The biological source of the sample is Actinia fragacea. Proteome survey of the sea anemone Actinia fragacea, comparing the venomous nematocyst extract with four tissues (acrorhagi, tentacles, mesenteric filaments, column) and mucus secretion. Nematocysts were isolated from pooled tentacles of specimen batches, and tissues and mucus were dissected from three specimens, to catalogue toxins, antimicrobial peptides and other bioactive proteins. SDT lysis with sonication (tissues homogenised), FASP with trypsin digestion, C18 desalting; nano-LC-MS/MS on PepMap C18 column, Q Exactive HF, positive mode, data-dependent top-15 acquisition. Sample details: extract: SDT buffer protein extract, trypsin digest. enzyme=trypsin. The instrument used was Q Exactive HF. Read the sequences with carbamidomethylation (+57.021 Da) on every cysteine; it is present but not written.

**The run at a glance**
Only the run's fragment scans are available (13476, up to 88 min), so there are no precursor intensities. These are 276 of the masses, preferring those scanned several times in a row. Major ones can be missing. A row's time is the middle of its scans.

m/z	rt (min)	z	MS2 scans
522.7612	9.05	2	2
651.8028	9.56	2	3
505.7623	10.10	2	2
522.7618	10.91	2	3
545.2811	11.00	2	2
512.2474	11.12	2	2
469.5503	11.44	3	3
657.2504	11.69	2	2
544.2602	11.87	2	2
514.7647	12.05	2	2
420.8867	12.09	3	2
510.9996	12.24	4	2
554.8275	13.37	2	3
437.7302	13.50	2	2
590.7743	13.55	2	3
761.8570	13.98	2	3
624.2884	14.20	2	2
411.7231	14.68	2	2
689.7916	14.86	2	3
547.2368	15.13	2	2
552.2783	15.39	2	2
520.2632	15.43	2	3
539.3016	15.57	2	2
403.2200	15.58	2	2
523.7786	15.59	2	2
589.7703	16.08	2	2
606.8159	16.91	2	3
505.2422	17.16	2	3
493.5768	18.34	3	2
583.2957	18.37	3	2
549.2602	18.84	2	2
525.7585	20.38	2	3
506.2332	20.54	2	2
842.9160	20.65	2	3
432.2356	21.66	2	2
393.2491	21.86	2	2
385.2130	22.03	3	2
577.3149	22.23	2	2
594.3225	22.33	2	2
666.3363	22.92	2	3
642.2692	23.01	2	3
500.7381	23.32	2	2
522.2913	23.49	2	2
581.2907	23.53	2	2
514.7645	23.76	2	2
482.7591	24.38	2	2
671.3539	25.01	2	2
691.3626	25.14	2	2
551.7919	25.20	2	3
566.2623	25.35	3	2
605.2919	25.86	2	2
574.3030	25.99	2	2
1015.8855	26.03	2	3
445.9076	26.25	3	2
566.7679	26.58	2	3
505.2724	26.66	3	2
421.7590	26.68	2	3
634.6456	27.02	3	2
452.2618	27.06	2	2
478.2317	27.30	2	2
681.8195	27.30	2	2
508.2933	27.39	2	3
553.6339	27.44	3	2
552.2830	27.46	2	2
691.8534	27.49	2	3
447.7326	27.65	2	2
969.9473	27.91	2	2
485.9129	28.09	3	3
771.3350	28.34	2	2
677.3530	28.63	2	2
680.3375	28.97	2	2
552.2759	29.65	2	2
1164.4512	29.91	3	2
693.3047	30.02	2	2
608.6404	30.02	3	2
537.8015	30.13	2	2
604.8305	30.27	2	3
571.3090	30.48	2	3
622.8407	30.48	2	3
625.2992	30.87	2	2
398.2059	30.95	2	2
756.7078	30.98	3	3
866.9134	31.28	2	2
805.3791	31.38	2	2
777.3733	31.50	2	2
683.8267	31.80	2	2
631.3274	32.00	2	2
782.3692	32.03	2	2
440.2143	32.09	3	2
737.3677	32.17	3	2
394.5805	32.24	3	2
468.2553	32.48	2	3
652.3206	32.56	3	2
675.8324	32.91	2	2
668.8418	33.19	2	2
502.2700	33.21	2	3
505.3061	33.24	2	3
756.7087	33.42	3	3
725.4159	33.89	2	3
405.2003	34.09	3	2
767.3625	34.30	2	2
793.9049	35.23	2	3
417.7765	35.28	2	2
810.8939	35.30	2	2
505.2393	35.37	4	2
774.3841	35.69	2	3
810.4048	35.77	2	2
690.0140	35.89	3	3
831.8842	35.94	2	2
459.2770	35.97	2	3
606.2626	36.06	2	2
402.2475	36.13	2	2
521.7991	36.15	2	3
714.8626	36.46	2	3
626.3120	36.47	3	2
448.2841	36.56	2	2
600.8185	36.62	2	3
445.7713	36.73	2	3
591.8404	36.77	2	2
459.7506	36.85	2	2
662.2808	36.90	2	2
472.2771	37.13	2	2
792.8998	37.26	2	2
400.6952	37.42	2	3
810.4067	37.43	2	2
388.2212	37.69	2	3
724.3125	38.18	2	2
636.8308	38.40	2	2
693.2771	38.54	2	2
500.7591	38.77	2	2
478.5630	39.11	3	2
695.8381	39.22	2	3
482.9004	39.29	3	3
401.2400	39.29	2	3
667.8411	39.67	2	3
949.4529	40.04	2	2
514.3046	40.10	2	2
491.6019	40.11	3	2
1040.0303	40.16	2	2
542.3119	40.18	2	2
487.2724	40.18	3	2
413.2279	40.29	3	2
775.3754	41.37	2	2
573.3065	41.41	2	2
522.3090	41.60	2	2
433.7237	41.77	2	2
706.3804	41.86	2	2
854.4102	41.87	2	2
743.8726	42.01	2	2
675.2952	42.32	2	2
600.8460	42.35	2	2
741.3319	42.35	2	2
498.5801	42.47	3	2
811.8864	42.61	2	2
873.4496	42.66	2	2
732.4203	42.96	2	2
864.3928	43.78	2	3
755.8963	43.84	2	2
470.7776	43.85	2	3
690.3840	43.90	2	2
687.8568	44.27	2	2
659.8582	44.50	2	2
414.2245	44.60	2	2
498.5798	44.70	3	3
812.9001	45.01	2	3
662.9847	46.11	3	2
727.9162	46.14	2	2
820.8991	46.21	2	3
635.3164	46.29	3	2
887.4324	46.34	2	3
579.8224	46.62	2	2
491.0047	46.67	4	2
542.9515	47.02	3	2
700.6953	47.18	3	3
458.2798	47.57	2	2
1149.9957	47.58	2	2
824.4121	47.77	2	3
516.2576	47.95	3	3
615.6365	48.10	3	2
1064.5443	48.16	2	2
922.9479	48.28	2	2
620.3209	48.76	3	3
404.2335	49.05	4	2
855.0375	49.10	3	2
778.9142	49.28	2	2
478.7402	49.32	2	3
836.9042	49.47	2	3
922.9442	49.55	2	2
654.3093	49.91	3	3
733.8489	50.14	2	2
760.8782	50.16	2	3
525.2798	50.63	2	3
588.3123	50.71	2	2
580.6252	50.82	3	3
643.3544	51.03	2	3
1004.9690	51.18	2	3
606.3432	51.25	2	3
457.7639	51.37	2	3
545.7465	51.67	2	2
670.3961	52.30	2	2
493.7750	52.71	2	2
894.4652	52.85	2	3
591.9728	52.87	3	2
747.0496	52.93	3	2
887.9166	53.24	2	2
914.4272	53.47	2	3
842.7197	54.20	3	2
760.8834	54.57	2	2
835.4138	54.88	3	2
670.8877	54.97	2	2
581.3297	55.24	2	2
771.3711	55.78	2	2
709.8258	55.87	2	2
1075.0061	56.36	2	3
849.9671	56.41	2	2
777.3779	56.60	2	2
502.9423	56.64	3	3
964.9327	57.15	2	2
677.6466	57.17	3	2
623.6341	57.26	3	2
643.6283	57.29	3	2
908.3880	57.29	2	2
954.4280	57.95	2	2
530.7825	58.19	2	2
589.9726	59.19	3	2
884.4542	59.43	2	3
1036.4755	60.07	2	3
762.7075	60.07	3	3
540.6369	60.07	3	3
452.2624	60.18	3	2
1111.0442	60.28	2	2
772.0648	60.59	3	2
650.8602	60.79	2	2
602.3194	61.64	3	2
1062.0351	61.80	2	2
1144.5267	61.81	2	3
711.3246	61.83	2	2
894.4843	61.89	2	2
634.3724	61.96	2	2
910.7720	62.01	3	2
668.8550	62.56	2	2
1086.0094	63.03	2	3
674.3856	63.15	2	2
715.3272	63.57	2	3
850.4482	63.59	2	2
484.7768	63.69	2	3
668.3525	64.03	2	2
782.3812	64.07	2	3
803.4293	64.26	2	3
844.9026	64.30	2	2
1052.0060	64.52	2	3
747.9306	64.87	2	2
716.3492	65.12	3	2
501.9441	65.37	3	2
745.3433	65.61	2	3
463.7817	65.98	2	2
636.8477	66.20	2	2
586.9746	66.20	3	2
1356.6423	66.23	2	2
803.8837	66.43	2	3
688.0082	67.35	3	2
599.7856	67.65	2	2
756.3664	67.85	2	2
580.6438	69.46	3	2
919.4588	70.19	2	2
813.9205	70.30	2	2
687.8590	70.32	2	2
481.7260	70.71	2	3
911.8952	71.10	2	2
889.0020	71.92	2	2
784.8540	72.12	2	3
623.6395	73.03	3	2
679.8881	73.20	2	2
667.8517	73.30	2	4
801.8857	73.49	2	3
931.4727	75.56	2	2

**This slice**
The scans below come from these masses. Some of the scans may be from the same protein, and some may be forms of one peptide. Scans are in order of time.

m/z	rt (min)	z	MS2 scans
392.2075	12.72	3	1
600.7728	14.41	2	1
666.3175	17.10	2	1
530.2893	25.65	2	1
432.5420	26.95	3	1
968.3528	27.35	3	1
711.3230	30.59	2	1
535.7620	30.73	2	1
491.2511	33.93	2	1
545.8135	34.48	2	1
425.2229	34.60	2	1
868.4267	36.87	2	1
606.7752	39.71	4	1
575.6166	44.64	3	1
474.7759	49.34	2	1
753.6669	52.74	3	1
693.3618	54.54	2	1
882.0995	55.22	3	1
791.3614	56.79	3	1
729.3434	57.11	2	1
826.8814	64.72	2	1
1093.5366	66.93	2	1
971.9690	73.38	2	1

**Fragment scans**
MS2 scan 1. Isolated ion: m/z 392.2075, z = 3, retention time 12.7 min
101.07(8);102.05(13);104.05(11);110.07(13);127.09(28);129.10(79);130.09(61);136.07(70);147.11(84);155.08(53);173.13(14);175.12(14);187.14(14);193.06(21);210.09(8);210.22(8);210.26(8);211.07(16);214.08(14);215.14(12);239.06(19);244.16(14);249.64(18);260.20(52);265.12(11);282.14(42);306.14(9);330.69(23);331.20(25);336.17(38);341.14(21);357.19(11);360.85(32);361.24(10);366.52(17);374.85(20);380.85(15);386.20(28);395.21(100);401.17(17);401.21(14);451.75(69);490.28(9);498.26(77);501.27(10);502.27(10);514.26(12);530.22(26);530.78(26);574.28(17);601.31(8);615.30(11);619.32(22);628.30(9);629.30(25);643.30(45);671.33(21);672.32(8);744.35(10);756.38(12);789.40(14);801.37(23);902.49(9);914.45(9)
Marked peaks: no ion series assigned
Potential peptides: no peptide assigned

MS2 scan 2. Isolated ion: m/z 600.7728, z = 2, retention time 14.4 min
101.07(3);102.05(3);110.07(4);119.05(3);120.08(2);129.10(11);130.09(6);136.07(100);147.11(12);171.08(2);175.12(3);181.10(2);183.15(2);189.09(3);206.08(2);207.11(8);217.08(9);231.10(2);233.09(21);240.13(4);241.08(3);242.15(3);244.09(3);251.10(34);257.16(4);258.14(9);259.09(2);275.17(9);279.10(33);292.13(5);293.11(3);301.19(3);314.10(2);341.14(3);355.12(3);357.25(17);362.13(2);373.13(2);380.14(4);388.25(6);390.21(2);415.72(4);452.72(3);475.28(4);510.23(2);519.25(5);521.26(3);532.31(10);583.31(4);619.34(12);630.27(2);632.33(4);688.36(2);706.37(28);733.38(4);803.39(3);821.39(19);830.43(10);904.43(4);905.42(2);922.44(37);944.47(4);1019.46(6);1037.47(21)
Marked peaks:
ion	m/z
y1	147.11
y2	275.17
y3	388.25
y4	475.28
y5	532.31
y6	619.34
y7	706.37
y8	821.39
y9	922.44
y10	1037.47
b2	279.10
b3	380.14
y1-H2O	129.10
y1-NH3	130.09
y2-H2O	257.16
y2-NH3	258.14
y7-H2O	688.36
y8-H2O	803.39
y9-H2O	904.43
y9-NH3	905.42
y9-H2O++	452.72
y10-H2O	1019.46
y10-H2O++	510.23
b3-H2O	362.13
a2	251.10
int(DT-CO)	189.09
int(DT)	217.08
int(LQ)	242.15
imm Q	101.07
imm Y	136.07
Potential peptides:
  YDTDSSGSLQK - 0.99
Protein: Calcium-binding protein LPS1-alpha-like (LOC116299632, A0A6P8IDD9, Actinia tenebrosa)

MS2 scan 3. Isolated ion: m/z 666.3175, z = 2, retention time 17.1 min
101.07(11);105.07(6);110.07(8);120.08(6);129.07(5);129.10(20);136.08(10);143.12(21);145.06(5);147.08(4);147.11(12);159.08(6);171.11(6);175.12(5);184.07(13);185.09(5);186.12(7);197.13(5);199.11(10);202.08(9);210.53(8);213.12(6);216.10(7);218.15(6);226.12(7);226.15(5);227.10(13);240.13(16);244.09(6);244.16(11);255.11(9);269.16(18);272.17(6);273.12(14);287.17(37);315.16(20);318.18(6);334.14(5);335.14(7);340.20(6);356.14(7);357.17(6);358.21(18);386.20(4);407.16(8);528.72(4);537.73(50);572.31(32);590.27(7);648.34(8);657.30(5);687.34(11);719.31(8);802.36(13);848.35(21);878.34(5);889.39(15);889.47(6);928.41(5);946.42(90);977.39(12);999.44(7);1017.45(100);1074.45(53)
Marked peaks:
ion	m/z
y5	572.31
y6	687.34
y7	802.36
y8	889.39
y9	946.42
b2	145.06
b3	202.08
b4	315.16
b5	386.20
b11	1017.45
y9-H2O	928.41
b3-H2O	184.07
b11-H2O	999.44
a4	287.17
a5	358.21
prec-H2O++	657.30
int(AGS)	216.10
imm Q	101.07
Potential peptides:
  GSGIAGSDDTRPQA - 0.90
Protein: Heterogeneous nuclear ribonucleoprotein D-like isoform X1 (LOC116293308, A0A6P8HNI8, Actinia tenebrosa)

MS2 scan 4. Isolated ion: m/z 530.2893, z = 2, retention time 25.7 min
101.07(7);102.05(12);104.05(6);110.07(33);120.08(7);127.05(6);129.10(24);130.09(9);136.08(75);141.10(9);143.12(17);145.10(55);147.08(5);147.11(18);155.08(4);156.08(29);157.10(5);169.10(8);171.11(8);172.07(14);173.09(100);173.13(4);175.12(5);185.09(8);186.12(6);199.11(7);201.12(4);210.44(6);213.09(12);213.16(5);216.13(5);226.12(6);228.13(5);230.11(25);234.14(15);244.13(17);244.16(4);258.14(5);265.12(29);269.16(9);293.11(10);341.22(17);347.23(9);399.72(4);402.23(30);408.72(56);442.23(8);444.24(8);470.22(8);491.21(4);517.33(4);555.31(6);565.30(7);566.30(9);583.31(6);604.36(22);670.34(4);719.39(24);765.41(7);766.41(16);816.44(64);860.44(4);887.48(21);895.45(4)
Marked peaks:
ion	m/z
y1	147.11
y2	234.14
y3	347.23
y5	517.33
y6	604.36
y7	719.39
y8	816.44
y8++	408.72
y9	887.48
y9++	444.24
b2	173.09
b3	244.13
y1-H2O	129.10
y1-NH3	130.09
y8-H2O++	399.72
b2-H2O	155.08
b3-H2O	226.12
b10-H2O	895.45
a2	145.10
a3	216.13
int(AP-CO)	141.10
int(GL-CO)	143.12
int(AP)	169.10
int(GL)	171.11
int(LS-CO)	173.13
int(PD-CO)	185.09
int(LS)	201.12
int(PD)	213.09
int(SGL)	258.14
int(PDSGL)	470.22
int(PDSGLL)	583.31
Potential peptides:
  TAAPDSGLLSK - 0.99
Protein: Isochorismatase domain-containing protein 1-like (LOC116298467, A0A6P8I4K3, Actinia tenebrosa)

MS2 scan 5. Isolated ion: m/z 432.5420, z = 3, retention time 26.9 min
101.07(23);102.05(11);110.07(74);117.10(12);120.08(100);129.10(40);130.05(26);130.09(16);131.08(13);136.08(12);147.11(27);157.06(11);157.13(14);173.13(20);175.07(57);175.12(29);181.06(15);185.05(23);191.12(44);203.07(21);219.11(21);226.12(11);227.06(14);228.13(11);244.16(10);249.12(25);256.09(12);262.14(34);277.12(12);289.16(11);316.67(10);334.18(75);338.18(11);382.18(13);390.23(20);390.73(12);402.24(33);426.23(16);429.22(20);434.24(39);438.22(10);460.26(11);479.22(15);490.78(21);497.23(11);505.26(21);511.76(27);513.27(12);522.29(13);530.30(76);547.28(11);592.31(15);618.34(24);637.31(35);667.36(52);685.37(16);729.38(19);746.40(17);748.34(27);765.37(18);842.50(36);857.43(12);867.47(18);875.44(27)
Marked peaks:
ion	m/z
y1	147.11
y2	262.14
y3	390.23
y4	505.26
y5	618.34
y6	746.40
y7	875.44
y7++	438.22
y8++	511.76
y9++	547.28
b2	203.07
y1-H2O	129.10
y1-NH3	130.09
y6-NH3	729.38
y7-H2O	857.43
y7-H2O++	429.22
b2-H2O	185.05
b3-H2O	256.09
a2	175.07
imm Q	101.07
imm E	102.05
imm F	120.08
Potential peptides:
  DSAFEQLDKDK - 0.99
Protein: Calcium-binding protein LPS1-alpha-like (LOC116299632, A0A6P8IDD9, Actinia tenebrosa)

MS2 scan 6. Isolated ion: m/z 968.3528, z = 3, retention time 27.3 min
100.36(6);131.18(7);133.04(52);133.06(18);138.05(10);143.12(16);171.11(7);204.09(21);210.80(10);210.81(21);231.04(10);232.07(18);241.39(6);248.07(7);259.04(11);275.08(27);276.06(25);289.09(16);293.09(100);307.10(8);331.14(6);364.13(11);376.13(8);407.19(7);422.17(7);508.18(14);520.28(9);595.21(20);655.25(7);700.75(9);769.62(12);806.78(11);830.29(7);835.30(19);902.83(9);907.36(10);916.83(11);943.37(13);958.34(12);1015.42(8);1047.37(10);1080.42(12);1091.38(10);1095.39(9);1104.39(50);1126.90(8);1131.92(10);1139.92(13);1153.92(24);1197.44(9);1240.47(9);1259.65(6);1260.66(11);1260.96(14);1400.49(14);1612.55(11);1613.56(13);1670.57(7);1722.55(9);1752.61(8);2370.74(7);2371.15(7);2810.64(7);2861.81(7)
Marked peaks: no ion series assigned
Potential peptides: no peptide assigned

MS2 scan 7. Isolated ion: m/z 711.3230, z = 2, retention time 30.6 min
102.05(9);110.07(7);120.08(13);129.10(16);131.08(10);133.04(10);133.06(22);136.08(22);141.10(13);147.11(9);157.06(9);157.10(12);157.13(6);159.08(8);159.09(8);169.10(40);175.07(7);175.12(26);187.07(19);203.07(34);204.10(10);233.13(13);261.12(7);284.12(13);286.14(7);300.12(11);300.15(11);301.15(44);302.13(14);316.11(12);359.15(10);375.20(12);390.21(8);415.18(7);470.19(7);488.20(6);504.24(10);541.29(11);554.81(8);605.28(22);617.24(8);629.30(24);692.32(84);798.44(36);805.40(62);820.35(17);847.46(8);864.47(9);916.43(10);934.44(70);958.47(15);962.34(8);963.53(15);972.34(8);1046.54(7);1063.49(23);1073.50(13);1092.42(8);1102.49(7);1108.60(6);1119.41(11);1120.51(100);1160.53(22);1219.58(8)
Marked peaks:
ion	m/z
y1	175.12
y3	375.20
y4	504.24
y5	605.28
y6	692.32
y7	805.40
y8	934.44
y9	1063.49
y10	1120.51
y11	1219.58
b2	203.07
b3	302.13
b4	359.15
b5	488.20
b6	617.24
y8-H2O	916.43
y10-H2O	1102.49
b3-H2O	284.12
b5-H2O	470.19
a2	175.07
int(VG-CO)	129.10
int(VG)	157.10
int(GE-CO)	159.08
int(GE)	187.07
int(VGE)	286.14
int(GEE)	316.11
int(VGEE)	415.18
imm E	102.05
Potential peptides:
  SDVGEELSTEAER - 0.99
Protein: Hypoxia up-regulated protein 1 (LOC116287920, A0A6P8H4W9, Actinia tenebrosa)

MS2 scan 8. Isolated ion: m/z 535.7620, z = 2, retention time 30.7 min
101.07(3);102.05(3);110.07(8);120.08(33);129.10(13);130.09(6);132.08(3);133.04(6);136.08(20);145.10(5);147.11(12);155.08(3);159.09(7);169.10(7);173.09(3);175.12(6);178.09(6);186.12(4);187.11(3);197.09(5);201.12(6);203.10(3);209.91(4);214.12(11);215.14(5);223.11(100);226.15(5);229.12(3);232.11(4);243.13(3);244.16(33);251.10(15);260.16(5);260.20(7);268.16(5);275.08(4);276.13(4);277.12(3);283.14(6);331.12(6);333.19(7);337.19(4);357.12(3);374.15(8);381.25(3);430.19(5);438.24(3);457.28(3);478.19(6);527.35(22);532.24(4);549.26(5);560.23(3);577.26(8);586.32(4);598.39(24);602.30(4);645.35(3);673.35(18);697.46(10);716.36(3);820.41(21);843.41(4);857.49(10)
Marked peaks:
ion	m/z
y1	147.11
y2	244.16
y4	457.28
y5	586.32
y6	673.35
y7	820.41
b2	251.10
y1-H2O	129.10
y1-NH3	130.09
y2-H2O	226.15
a2	223.11
int(SEN)	331.12
int(SENV)	430.19
int(FSEN)	478.19
imm E	102.05
imm F	120.08
imm Y	136.08
Potential peptides:
  SYFSENVPK - 0.99
Protein: a variant or close relative of Calcium-binding protein LPS1-alpha-like (LOC116299632, A0A6P8IDD9, Actinia tenebrosa)
Likely co-fragmented peptide: VNCVAPGIIK (2+, m/z 535.81): b2 214.12, y2 260.20, b3 374.15, y5 527.35, y6 598.39, y7 697.46, y8 857.49

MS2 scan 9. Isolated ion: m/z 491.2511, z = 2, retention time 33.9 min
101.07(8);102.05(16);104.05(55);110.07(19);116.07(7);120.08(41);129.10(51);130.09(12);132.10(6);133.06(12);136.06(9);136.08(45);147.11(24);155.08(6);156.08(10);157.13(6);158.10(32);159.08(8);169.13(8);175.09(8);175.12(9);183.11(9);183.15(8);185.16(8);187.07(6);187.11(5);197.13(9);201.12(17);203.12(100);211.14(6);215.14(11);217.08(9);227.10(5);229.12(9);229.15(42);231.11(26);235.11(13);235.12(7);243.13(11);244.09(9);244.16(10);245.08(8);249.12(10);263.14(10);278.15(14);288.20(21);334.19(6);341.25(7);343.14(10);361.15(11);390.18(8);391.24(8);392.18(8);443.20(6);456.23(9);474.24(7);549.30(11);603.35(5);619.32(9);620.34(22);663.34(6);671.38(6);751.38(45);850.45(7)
Marked peaks:
ion	m/z
y1	147.11
y2	278.15
y3	391.24
y5	549.30
y6	620.34
y7	751.38
y8	850.45
b2	231.11
y1-H2O	129.10
y1-NH3	130.09
a2	203.12
int(MAGT)	361.15
imm M	104.05
Potential peptides:
  MVMAGTIMK - 0.99
Protein: Isochorismatase domain-containing protein 1-like (LOC116298467, A0A6P8I4K3, Actinia tenebrosa)

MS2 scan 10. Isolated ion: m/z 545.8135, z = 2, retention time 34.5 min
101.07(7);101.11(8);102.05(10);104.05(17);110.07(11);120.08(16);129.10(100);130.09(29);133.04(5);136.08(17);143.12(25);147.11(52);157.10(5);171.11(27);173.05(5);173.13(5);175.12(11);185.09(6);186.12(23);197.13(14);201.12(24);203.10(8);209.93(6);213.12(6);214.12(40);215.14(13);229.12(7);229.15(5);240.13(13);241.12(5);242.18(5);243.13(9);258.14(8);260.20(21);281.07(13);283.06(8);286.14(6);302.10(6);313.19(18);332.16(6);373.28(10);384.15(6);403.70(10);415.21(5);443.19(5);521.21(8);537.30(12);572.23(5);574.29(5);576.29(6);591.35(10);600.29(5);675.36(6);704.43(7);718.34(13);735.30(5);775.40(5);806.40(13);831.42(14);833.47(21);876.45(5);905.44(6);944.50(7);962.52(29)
Marked peaks:
ion	m/z
y1	147.11
y2	260.20
y3	373.28
y5	591.35
y6	704.43
y7	833.47
y8	962.52
b2	258.14
b6	718.34
b7	831.42
b8	944.50
y1-H2O	129.10
y1-NH3	130.09
y2-H2O	242.18
b2-H2O	240.13
b2-NH3	241.12
a1	101.11
prec-NH3++	537.30
int(LSM)	332.16
imm E	102.05
imm M	104.05
Potential peptides:
  KEELSMLLK - 0.99
Protein: Calcium-binding protein LPS1-alpha-like (LOC116299632, A0A6P8IDD9, Actinia tenebrosa)

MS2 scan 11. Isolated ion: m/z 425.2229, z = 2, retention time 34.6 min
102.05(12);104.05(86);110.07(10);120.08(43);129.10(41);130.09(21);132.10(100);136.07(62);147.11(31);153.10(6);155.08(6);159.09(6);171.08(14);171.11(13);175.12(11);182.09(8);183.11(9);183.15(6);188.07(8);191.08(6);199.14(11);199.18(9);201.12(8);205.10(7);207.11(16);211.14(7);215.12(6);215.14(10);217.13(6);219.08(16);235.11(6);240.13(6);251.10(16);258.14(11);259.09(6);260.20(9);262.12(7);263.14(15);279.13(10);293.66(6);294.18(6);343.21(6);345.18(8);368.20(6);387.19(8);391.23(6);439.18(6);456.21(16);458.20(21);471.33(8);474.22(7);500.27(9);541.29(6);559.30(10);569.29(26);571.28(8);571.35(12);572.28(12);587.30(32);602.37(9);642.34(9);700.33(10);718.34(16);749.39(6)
Relative to scan 10, the neutral mass is about 241.18 Da lighter. Shared peaks include that scan's b2 and b6. Shifted by that mass: scan 10's y3 to 132.10 (y1 here).
Marked peaks:
ion	m/z
y1	132.10
y2	263.14
b2	258.14
b3	387.19
b4	500.27
b5	587.30
b6	718.34
b2-H2O	240.13
b5-H2O	569.29
b6-H2O	700.33
a5	559.30
imm E	102.05
imm M	104.05
Potential peptides:
  KEELSML - 0.95
Protein: Calcium-binding protein LPS1-alpha-like (LOC116299632, A0A6P8IDD9, Actinia tenebrosa)

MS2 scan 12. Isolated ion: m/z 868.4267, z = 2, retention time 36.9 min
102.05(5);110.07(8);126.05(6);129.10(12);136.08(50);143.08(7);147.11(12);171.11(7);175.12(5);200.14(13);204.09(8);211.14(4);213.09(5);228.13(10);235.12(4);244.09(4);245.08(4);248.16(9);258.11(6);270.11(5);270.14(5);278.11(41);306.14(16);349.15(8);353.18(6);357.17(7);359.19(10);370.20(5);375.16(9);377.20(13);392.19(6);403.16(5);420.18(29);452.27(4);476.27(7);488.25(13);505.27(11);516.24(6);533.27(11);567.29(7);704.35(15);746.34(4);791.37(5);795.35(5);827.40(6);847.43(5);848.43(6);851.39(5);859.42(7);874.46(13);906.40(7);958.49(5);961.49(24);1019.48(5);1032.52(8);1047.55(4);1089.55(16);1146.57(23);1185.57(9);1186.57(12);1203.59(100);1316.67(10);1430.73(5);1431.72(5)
Marked peaks:
ion	m/z
y1	147.11
y2	248.16
y3	377.20
y4	476.27
y6	704.35
y8	874.46
y9	961.49
y11	1089.55
y12	1146.57
y13	1203.59
y14	1316.67
y15	1430.73
b2	143.08
b3	306.14
b4	420.18
b5	533.27
y1-H2O	129.10
y3-H2O	359.19
y13-H2O	1185.57
y13-NH3	1186.57
b4-NH3	403.16
b5-NH3	516.24
a4	392.19
a5	505.27
prec-H2O++	859.42
int(IG)	171.11
int(NI-CO)	200.14
int(NI)	228.13
int(YN)	278.11
int(AYN)	349.15
imm E	102.05
imm Y	136.08
y15 13C	1431.72
Potential peptides:
  AAYNIGGGASGLNNVETK - 0.90
Protein: Uncharacterized skeletal organic matrix protein 5-like (LOC116303606, A0A6P8IS24, Actinia tenebrosa)

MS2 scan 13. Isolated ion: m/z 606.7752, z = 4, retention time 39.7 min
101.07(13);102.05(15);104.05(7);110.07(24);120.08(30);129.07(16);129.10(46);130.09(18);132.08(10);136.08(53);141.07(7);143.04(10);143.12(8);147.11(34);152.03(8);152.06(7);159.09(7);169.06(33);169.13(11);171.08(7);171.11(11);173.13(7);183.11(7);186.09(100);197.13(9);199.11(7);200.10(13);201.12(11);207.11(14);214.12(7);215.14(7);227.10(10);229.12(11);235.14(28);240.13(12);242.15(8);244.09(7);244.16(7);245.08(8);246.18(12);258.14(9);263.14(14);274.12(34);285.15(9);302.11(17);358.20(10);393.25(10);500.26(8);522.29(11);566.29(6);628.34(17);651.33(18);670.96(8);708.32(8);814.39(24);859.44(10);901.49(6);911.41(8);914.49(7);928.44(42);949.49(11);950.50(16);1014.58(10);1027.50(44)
Marked peaks: no ion series assigned
Potential peptides: unidentified

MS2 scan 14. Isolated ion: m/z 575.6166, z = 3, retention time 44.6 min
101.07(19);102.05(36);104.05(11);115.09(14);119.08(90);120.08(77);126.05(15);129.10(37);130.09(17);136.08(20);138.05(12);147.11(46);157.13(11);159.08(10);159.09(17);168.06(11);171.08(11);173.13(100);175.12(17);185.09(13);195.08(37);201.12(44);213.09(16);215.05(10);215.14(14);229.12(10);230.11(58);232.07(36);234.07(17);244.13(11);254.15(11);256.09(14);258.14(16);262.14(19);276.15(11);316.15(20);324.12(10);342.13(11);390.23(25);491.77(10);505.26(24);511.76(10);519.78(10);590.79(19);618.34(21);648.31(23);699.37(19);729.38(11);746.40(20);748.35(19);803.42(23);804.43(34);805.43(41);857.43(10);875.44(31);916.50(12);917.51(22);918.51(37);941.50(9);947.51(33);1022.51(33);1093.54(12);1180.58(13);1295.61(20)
Relative to scan 5, the neutral mass is about 429.22 Da heavier. The peaks in common include that scan's y1, y2, y3, y4, y5, y6, y7 and y8++.
Marked peaks:
ion	m/z
y1	147.11
y2	262.14
y3	390.23
y4	505.26
y5	618.34
y6	746.40
y7	875.44
y8	1022.51
y8++	511.76
y9	1093.54
y10	1180.58
y10++	590.79
y11	1295.61
y11++	648.31
b2	230.11
y1-H2O	129.10
y1-NH3	130.09
y2-H2O	244.13
y6-NH3	729.38
y7-H2O	857.43
b2-NH3	213.09
int(SLD)	316.15
imm Q	101.07
imm E	102.05
imm F	120.08
Potential peptides:
  TQSLDSAFEQLDKDK - 0.99
Protein: Calcium-binding protein LPS1-alpha-like (LOC116299632, A0A6P8IDD9, Actinia tenebrosa)

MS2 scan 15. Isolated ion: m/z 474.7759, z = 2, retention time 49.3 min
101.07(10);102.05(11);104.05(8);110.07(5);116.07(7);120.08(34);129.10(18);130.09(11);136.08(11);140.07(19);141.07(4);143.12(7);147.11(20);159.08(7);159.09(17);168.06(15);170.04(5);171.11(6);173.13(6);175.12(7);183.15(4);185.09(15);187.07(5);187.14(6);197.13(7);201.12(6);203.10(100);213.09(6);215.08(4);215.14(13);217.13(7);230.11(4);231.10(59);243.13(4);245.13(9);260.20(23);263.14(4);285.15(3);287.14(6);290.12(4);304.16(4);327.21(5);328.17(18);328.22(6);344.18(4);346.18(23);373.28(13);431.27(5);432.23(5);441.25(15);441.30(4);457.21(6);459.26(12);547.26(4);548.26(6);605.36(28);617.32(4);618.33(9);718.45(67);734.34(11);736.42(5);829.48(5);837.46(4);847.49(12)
Marked peaks:
ion	m/z
y1	147.11
y2	260.20
y3	373.28
y5	605.36
y6	718.45
y7	847.49
b2	231.10
b3	344.18
y1-H2O	129.10
y1-NH3	130.09
y7-H2O	829.48
b2-H2O	213.09
b4-H2O	457.21
a2	203.10
int(TL-CO)	187.14
int(TL-H2O)	197.13
int(TL)	215.14
int(EL)	243.13
int(LM)	245.13
int(LMT-H2O)	328.17
int(TLL)	328.22
int(LMT)	346.18
int(LMTL)	459.26
imm E	102.05
imm M	104.05
Potential peptides:
  TELMTLLK - 0.99
Protein: Calcium-binding protein LPS1-alpha-like (LOC116299632, A0A6P8IDD9, Actinia tenebrosa)

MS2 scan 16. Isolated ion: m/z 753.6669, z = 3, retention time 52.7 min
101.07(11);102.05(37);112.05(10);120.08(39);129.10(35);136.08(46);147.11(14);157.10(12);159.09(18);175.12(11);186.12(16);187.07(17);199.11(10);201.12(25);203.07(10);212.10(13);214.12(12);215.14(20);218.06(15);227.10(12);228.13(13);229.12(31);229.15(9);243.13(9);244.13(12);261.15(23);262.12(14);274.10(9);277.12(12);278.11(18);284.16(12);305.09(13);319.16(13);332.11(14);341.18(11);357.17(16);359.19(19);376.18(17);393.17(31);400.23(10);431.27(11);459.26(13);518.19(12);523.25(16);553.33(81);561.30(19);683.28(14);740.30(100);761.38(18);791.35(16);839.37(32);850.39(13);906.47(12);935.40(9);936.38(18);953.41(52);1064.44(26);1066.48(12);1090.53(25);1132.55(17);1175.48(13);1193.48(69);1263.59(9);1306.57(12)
Marked peaks:
ion	m/z
y1	147.11
y2	261.15
y3	376.18
y4	523.25
y5	683.28
y6	740.30
y7	839.37
y8	953.41
y9	1066.48
b2	244.13
b5	561.30
b7	791.35
b9	935.40
b10	1064.44
b11	1193.48
b12	1306.57
y1-H2O	129.10
y8-NH3	936.38
b2-NH3	227.10
b11-H2O	1175.48
int(VG)	157.10
int(NV-CO)	186.12
int(GE)	187.07
int(LD-CO)	201.12
int(DS)	203.07
int(NV)	214.12
int(EI-CO)	215.14
int(GC)	218.06
int(IN)	228.13
int(LD)	229.12
int(EI)	243.13
int(SGE)	274.10
int(EIN)	357.17
imm E	102.05
imm F	120.08
Potential peptides:
  KDFGLDDSGEEINVGCFDNK - 0.99
Protein: Protein disulfide-isomerase (LOC116301764, A0A6P8IJX6, Actinia tenebrosa)

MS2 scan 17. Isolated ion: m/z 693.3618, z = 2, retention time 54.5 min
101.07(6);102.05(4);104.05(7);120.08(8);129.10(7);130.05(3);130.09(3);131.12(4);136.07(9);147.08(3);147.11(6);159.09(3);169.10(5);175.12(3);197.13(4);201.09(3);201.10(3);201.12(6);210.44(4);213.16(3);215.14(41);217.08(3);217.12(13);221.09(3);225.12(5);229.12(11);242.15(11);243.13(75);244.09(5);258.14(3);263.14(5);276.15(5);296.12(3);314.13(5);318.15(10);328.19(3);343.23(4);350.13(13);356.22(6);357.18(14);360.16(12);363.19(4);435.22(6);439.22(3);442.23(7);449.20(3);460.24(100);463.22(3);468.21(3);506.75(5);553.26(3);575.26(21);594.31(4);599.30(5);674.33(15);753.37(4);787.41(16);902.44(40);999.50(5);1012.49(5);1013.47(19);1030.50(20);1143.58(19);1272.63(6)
Marked peaks:
ion	m/z
y1	147.11
y2	276.15
y3	363.19
y4	460.24
y5	575.26
y6	674.33
y7	787.41
y8	902.44
y9	1030.50
y10	1143.58
y11	1272.63
b2	243.13
b3	356.22
b5	599.30
y1-H2O	129.10
y1-NH3	130.09
y2-H2O	258.14
y4-H2O	442.23
y9-H2O	1012.49
y9-NH3	1013.47
y9-H2O++	506.75
b2-H2O	225.12
a2	215.14
int(DL-CO)	201.12
int(LV)	213.16
int(SE)	217.08
int(DL)	229.12
int(IQ)	242.15
int(QD)	244.09
int(PSE-H2O)	296.12
int(PSE)	314.13
int(DLV)	328.19
int(IQD)	357.18
imm Q	101.07
imm E	102.05
Potential peptides:
  IEIQDLVDPSEK - 0.99
Protein: Hypoxia up-regulated protein 1 (LOC116287920, A0A6P8H4W9, Actinia tenebrosa)

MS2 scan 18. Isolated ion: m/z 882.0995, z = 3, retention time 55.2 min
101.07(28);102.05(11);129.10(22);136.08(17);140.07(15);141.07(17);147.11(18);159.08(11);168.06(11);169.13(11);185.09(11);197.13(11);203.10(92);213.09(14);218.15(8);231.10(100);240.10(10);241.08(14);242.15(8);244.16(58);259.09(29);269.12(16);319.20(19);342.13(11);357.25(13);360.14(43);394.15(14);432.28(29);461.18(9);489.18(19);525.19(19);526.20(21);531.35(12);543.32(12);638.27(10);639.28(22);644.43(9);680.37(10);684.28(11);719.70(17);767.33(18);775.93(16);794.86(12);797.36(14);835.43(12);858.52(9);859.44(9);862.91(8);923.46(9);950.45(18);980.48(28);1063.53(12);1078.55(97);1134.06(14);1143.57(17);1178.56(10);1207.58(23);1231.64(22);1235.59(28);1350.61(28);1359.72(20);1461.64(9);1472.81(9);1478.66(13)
Marked peaks:
ion	m/z
y1	147.11
y2	218.15
y3	319.20
y4	432.28
y5	531.35
y6	644.43
y8	858.52
y11	1231.64
y12	1359.72
y12++	680.37
y13	1472.81
y16++	923.46
y17++	980.48
y19++	1078.55
y21++	1207.58
b2	231.10
b3	360.14
b4	489.18
y1-H2O	129.10
y20-H2O++	1134.06
b2-H2O	213.09
b3-H2O	342.13
a2	203.10
a4	461.18
int(PV-CO)	169.13
int(PV)	197.13
int(EE-H2O)	241.08
int(EE)	259.09
int(PVNEDE)	684.28
imm E	102.05
Potential peptides:
  TEEEPVNEDEIKEEDDVLVLTAK - 0.99
Protein: Protein disulfide-isomerase (LOC116301764, A0A6P8IJX6, Actinia tenebrosa)

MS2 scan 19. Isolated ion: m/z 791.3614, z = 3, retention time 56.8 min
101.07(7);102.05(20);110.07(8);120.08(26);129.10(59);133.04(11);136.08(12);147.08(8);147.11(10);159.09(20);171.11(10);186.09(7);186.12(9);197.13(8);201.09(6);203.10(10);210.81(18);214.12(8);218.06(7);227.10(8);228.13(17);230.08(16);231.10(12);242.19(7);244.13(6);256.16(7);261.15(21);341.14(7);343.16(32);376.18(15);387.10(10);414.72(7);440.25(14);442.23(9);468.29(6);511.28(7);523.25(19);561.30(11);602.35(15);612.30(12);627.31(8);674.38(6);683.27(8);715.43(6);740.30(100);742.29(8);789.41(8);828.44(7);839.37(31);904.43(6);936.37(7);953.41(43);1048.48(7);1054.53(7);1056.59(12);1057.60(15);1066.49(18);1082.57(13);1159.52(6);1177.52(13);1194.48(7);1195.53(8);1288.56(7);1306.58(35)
Relative to scan 16, this peptide measures about 113.08 Da heavier. Recurring here: that scan's y2, y3, y4, y5, y6, y7, y8 and y9. Shifted by that mass: scan 16's b5 to 674.38 (b6 here), b7 to 904.43 (b8 here), b9 to 1048.48 (b10 here), b10 to 1177.52 (b11 here), b11 to 1306.58 (b12 here).
Marked peaks:
ion	m/z
y1	147.11
y2	261.15
y3	376.18
y4	523.25
y5	683.27
y6	740.30
y7	839.37
y8	953.41
y9	1066.49
y10	1195.53
b2	242.19
b5	561.30
b6	674.38
b7	789.41
b8	904.43
b10	1048.48
b11	1177.52
b12	1306.58
y1-H2O	129.10
y2-NH3	244.13
y8-NH3	936.37
b11-H2O	1159.52
b12-H2O	1288.56
int(GL)	171.11
int(NV-CO)	186.12
int(NV)	214.12
int(GC)	218.06
int(IN)	228.13
int(DN)	230.08
imm E	102.05
imm F	120.08
imm C(cam)	133.04
Potential peptides:
  LKDFGLDDSGEEINVGCFDNK - 0.99
Protein: Protein disulfide-isomerase (LOC116301764, A0A6P8IJX6, Actinia tenebrosa)

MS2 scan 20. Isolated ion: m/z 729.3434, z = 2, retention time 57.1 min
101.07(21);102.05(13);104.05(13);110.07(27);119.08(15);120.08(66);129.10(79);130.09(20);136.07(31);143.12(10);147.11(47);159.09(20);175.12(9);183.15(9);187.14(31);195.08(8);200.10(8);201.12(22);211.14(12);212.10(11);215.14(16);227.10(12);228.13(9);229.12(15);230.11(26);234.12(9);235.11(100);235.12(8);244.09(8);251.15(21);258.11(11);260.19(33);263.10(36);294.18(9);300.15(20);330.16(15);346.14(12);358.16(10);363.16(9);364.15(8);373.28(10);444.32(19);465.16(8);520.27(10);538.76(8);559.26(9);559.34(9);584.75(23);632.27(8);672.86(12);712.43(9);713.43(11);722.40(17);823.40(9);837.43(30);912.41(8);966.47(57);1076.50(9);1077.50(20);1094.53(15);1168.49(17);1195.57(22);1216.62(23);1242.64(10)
Marked peaks:
ion	m/z
y1	147.11
y2	260.19
y3	373.28
y4	444.32
y5	559.34
y6	722.40
y7	837.43
y8	966.47
y9	1094.53
y10	1195.57
b2	263.10
b3	364.15
y1-H2O	129.10
y1-NH3	130.09
y9-NH3	1077.50
y9-H2O++	538.76
b3-H2O	346.14
a2	235.11
int(TQ-H2O)	212.10
int(TQ)	230.11
int(QE)	258.11
int(DAL)	300.15
int(DYDA)	465.16
imm Q	101.07
imm E	102.05
imm F	120.08
imm Y	136.07
Potential peptides:
  DFTQEDYDALIK - 0.99
Protein: phosphoethanolamine N-methyltransferase (LOC116287999, A0A6P8HD33, Actinia tenebrosa)

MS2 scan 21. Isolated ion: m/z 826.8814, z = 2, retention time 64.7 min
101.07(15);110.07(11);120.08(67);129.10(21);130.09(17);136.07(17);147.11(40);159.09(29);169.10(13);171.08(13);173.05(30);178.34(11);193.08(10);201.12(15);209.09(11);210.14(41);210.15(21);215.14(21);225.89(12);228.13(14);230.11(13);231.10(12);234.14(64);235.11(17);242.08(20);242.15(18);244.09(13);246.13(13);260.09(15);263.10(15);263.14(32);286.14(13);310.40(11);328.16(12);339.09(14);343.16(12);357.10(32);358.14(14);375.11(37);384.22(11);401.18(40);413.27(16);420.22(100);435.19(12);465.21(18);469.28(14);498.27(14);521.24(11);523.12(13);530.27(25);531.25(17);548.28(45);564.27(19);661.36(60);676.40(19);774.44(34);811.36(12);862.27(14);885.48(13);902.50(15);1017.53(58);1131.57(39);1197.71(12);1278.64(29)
Marked peaks:
ion	m/z
y1	147.11
y2	234.14
y3	420.22
y4	548.28
y5	661.36
y6	774.44
y7	902.50
y8	1017.53
y9	1131.57
y10	1278.64
b2	173.05
b3	260.09
b4	375.11
y1-H2O	129.10
y1-NH3	130.09
y4-H2O	530.27
y4-NH3	531.25
y7-NH3	885.48
b3-H2O	242.08
b4-H2O	357.10
b8-NH3	862.27
int(DF-CO)	235.11
int(QL)	242.15
int(DQ)	244.09
int(DF)	263.10
int(NDQ)	358.14
imm Q	101.07
imm F	120.08
imm W	159.09
Potential peptides:
  DGSDFNDQLLQWSK - 0.99
Protein: Cytochrome P450 4V2-like (LOC116295183, A0A6P8I1N5, Actinia tenebrosa)

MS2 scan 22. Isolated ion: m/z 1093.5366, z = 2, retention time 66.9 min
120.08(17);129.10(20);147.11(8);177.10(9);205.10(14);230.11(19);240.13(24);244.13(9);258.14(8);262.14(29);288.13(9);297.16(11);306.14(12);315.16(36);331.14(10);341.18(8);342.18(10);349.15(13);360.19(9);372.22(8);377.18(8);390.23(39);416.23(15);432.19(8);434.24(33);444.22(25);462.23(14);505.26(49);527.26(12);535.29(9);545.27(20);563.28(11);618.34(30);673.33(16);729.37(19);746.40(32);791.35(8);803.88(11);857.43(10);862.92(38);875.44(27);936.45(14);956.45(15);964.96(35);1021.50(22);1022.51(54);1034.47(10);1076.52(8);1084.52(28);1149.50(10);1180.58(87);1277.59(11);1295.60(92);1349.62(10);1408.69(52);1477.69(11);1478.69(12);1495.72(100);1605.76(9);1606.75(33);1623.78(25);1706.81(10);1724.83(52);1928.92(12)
Compared with scan 14, this peptide measures about 461.23 Da heavier. The peaks in common include that scan's y3, y4, y5, y6, y7, y8, y10 and y11.
Marked peaks:
ion	m/z
y1	147.11
y2	262.14
y3	390.23
y4	505.26
y5	618.34
y6	746.40
y7	875.44
y8	1022.51
y10	1180.58
y11	1295.60
y12	1408.69
y13	1495.72
y14	1623.78
y15	1724.83
y15++	862.92
y16++	936.45
y17	1928.92
y17++	964.96
y18++	1021.50
b3	258.14
b4	315.16
b5	462.23
b6	563.28
y1-H2O	129.10
y2-H2O	244.13
y3-H2O	372.22
y6-NH3	729.37
y7-H2O	857.43
y9-NH3	1076.52
y11-H2O	1277.59
y13-NH3	1478.69
y14-H2O	1605.76
y14-NH3	1606.75
y14-NH3++	803.88
y15-H2O	1706.81
y17-NH3++	956.45
b3-H2O	240.13
b4-H2O	297.16
b5-H2O	444.22
b6-H2O	545.27
b7-H2O	673.33
a5	434.24
a6	535.29
prec-H2O++	1084.52
int(GF-CO)	177.10
int(GF)	205.10
int(TQ)	230.11
int(GFT-H2O)	288.13
int(GFT)	306.14
int(FTQ)	377.18
imm F	120.08
Potential peptides:
  GSIGFTQSLDSAFEQLDKDK - 0.99
Protein: Calcium-binding protein LPS1-alpha-like (LOC116299632, A0A6P8IDD9, Actinia tenebrosa)

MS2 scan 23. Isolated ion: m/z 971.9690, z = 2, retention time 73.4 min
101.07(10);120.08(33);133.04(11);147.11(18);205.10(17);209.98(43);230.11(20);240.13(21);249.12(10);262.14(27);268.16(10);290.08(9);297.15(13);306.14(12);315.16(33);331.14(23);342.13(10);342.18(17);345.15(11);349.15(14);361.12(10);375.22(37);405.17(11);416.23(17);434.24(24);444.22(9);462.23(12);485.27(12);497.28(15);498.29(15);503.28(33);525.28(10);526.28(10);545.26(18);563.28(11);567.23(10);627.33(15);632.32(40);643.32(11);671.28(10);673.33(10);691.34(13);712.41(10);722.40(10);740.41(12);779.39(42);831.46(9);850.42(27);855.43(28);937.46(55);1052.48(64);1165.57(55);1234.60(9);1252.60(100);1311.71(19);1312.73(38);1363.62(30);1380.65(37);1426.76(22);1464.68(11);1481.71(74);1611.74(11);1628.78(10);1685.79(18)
Against scan 22, the neutral mass is about 243.14 Da lighter. Shared peaks include scan 22's b4, b5, b6, y1 and y2. Moved by the same mass: that scan's y7 to 632.32 (y5 here), y8 to 779.39 (y6 here), y10 to 937.46 (y8 here), y11 to 1052.48 (y9 here), y12 to 1165.57 (y10 here).
Marked peaks:
ion	m/z
y1	147.11
y2	262.14
y3	375.22
y4	503.28
y5	632.32
y6	779.39
y7	850.42
y8	937.46
y9	1052.48
y10	1165.57
y11	1252.60
y12	1380.65
y13	1481.71
y14	1628.78
y15	1685.79
b4	315.16
b5	462.23
b6	563.28
b7	691.34
y4-H2O	485.27
y11-H2O	1234.60
y12-NH3	1363.62
y13-NH3	1464.68
y14-NH3	1611.74
b3-H2O	240.13
b4-H2O	297.15
b5-H2O	444.22
b6-H2O	545.26
b7-H2O	673.33
a5	434.24
int(GF)	205.10
int(TQ)	230.11
int(FT)	249.12
int(GFT)	306.14
int(FEQ)	405.17
imm Q	101.07
imm F	120.08
Potential peptides:
  GSIGFTQSLDSAFEQLDK - 0.99
Protein: Calcium-binding protein LPS1-alpha-like (LOC116299632, A0A6P8IDD9, Actinia tenebrosa)

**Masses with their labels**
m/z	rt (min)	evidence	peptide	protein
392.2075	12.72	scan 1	unlabelled	-
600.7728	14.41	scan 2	YDTDSSGSLQK	Calcium-binding protein LPS1-alpha-like (A0A6P8IDD9)
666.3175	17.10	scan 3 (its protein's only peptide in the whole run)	GSGIAGSDDTRPQA	Heterogeneous nuclear ribonucleoprotein D-like isoform X1 (A0A6P8HNI8) (rests on one peptide)
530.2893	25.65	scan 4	TAAPDSGLLSK	Isochorismatase domain-containing protein 1-like (A0A6P8I4K3)
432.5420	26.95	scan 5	DSAFEQLDKDK	Calcium-binding protein LPS1-alpha-like (A0A6P8IDD9)
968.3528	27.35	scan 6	unlabelled	-
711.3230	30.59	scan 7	SDVGEELSTEAER	Hypoxia up-regulated protein 1 (A0A6P8H4W9)
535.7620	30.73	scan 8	SYFSENVPK	a variant or close relative of Calcium-binding protein LPS1-alpha-like (A0A6P8IDD9)
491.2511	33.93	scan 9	MVMAGTIMK	Isochorismatase domain-containing protein 1-like (A0A6P8I4K3)
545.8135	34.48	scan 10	KEELSMLLK	Calcium-binding protein LPS1-alpha-like (A0A6P8IDD9)
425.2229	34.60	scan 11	KEELSML	Calcium-binding protein LPS1-alpha-like (A0A6P8IDD9)
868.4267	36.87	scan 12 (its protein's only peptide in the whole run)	AAYNIGGGASGLNNVETK	Uncharacterized skeletal organic matrix protein 5-like (A0A6P8IS24) (rests on one peptide)
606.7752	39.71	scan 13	unlabelled	-
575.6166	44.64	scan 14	TQSLDSAFEQLDKDK	Calcium-binding protein LPS1-alpha-like (A0A6P8IDD9)
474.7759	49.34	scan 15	TELMTLLK	Calcium-binding protein LPS1-alpha-like (A0A6P8IDD9)
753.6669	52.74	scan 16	KDFGLDDSGEEINVGCFDNK	Protein disulfide-isomerase (A0A6P8IJX6)
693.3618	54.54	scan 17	IEIQDLVDPSEK	Hypoxia up-regulated protein 1 (A0A6P8H4W9)
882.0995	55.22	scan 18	TEEEPVNEDEIKEEDDVLVLTAK	Protein disulfide-isomerase (A0A6P8IJX6)
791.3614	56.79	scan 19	LKDFGLDDSGEEINVGCFDNK	Protein disulfide-isomerase (A0A6P8IJX6)
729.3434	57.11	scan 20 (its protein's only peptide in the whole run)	DFTQEDYDALIK	phosphoethanolamine N-methyltransferase (A0A6P8HD33) (rests on one peptide)
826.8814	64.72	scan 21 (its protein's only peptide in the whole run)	DGSDFNDQLLQWSK	Cytochrome P450 4V2-like (A0A6P8I1N5) (rests on one peptide)
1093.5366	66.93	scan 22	GSIGFTQSLDSAFEQLDKDK	Calcium-binding protein LPS1-alpha-like (A0A6P8IDD9)
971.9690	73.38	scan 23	GSIGFTQSLDSAFEQLDK	Calcium-binding protein LPS1-alpha-like (A0A6P8IDD9)

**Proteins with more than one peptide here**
- Scans 2, 5, 8, 10, 11, 14, 15, 22 and 23: 9 peptides of Calcium-binding protein LPS1-alpha-like (LOC116299632, A0A6P8IDD9, Actinia tenebrosa) or of its close relatives.
- Scans 4 and 9: 2 peptides of Isochorismatase domain-containing protein 1-like (LOC116298467, A0A6P8I4K3, Actinia tenebrosa). These scans cover residues 41-49 and 186-196 of its 197 residues.
- Scans 7 and 17: 2 peptides of Hypoxia up-regulated protein 1 (LOC116287920, A0A6P8H4W9, Actinia tenebrosa). These scans cover residues 513-524 and 566-578 of its 850 residues.
- Scans 16, 18 and 19: 3 peptides of Protein disulfide-isomerase (LOC116301764, A0A6P8IJX6, Actinia tenebrosa). These scans cover residues 46-68 and 459-479 of its 641 residues.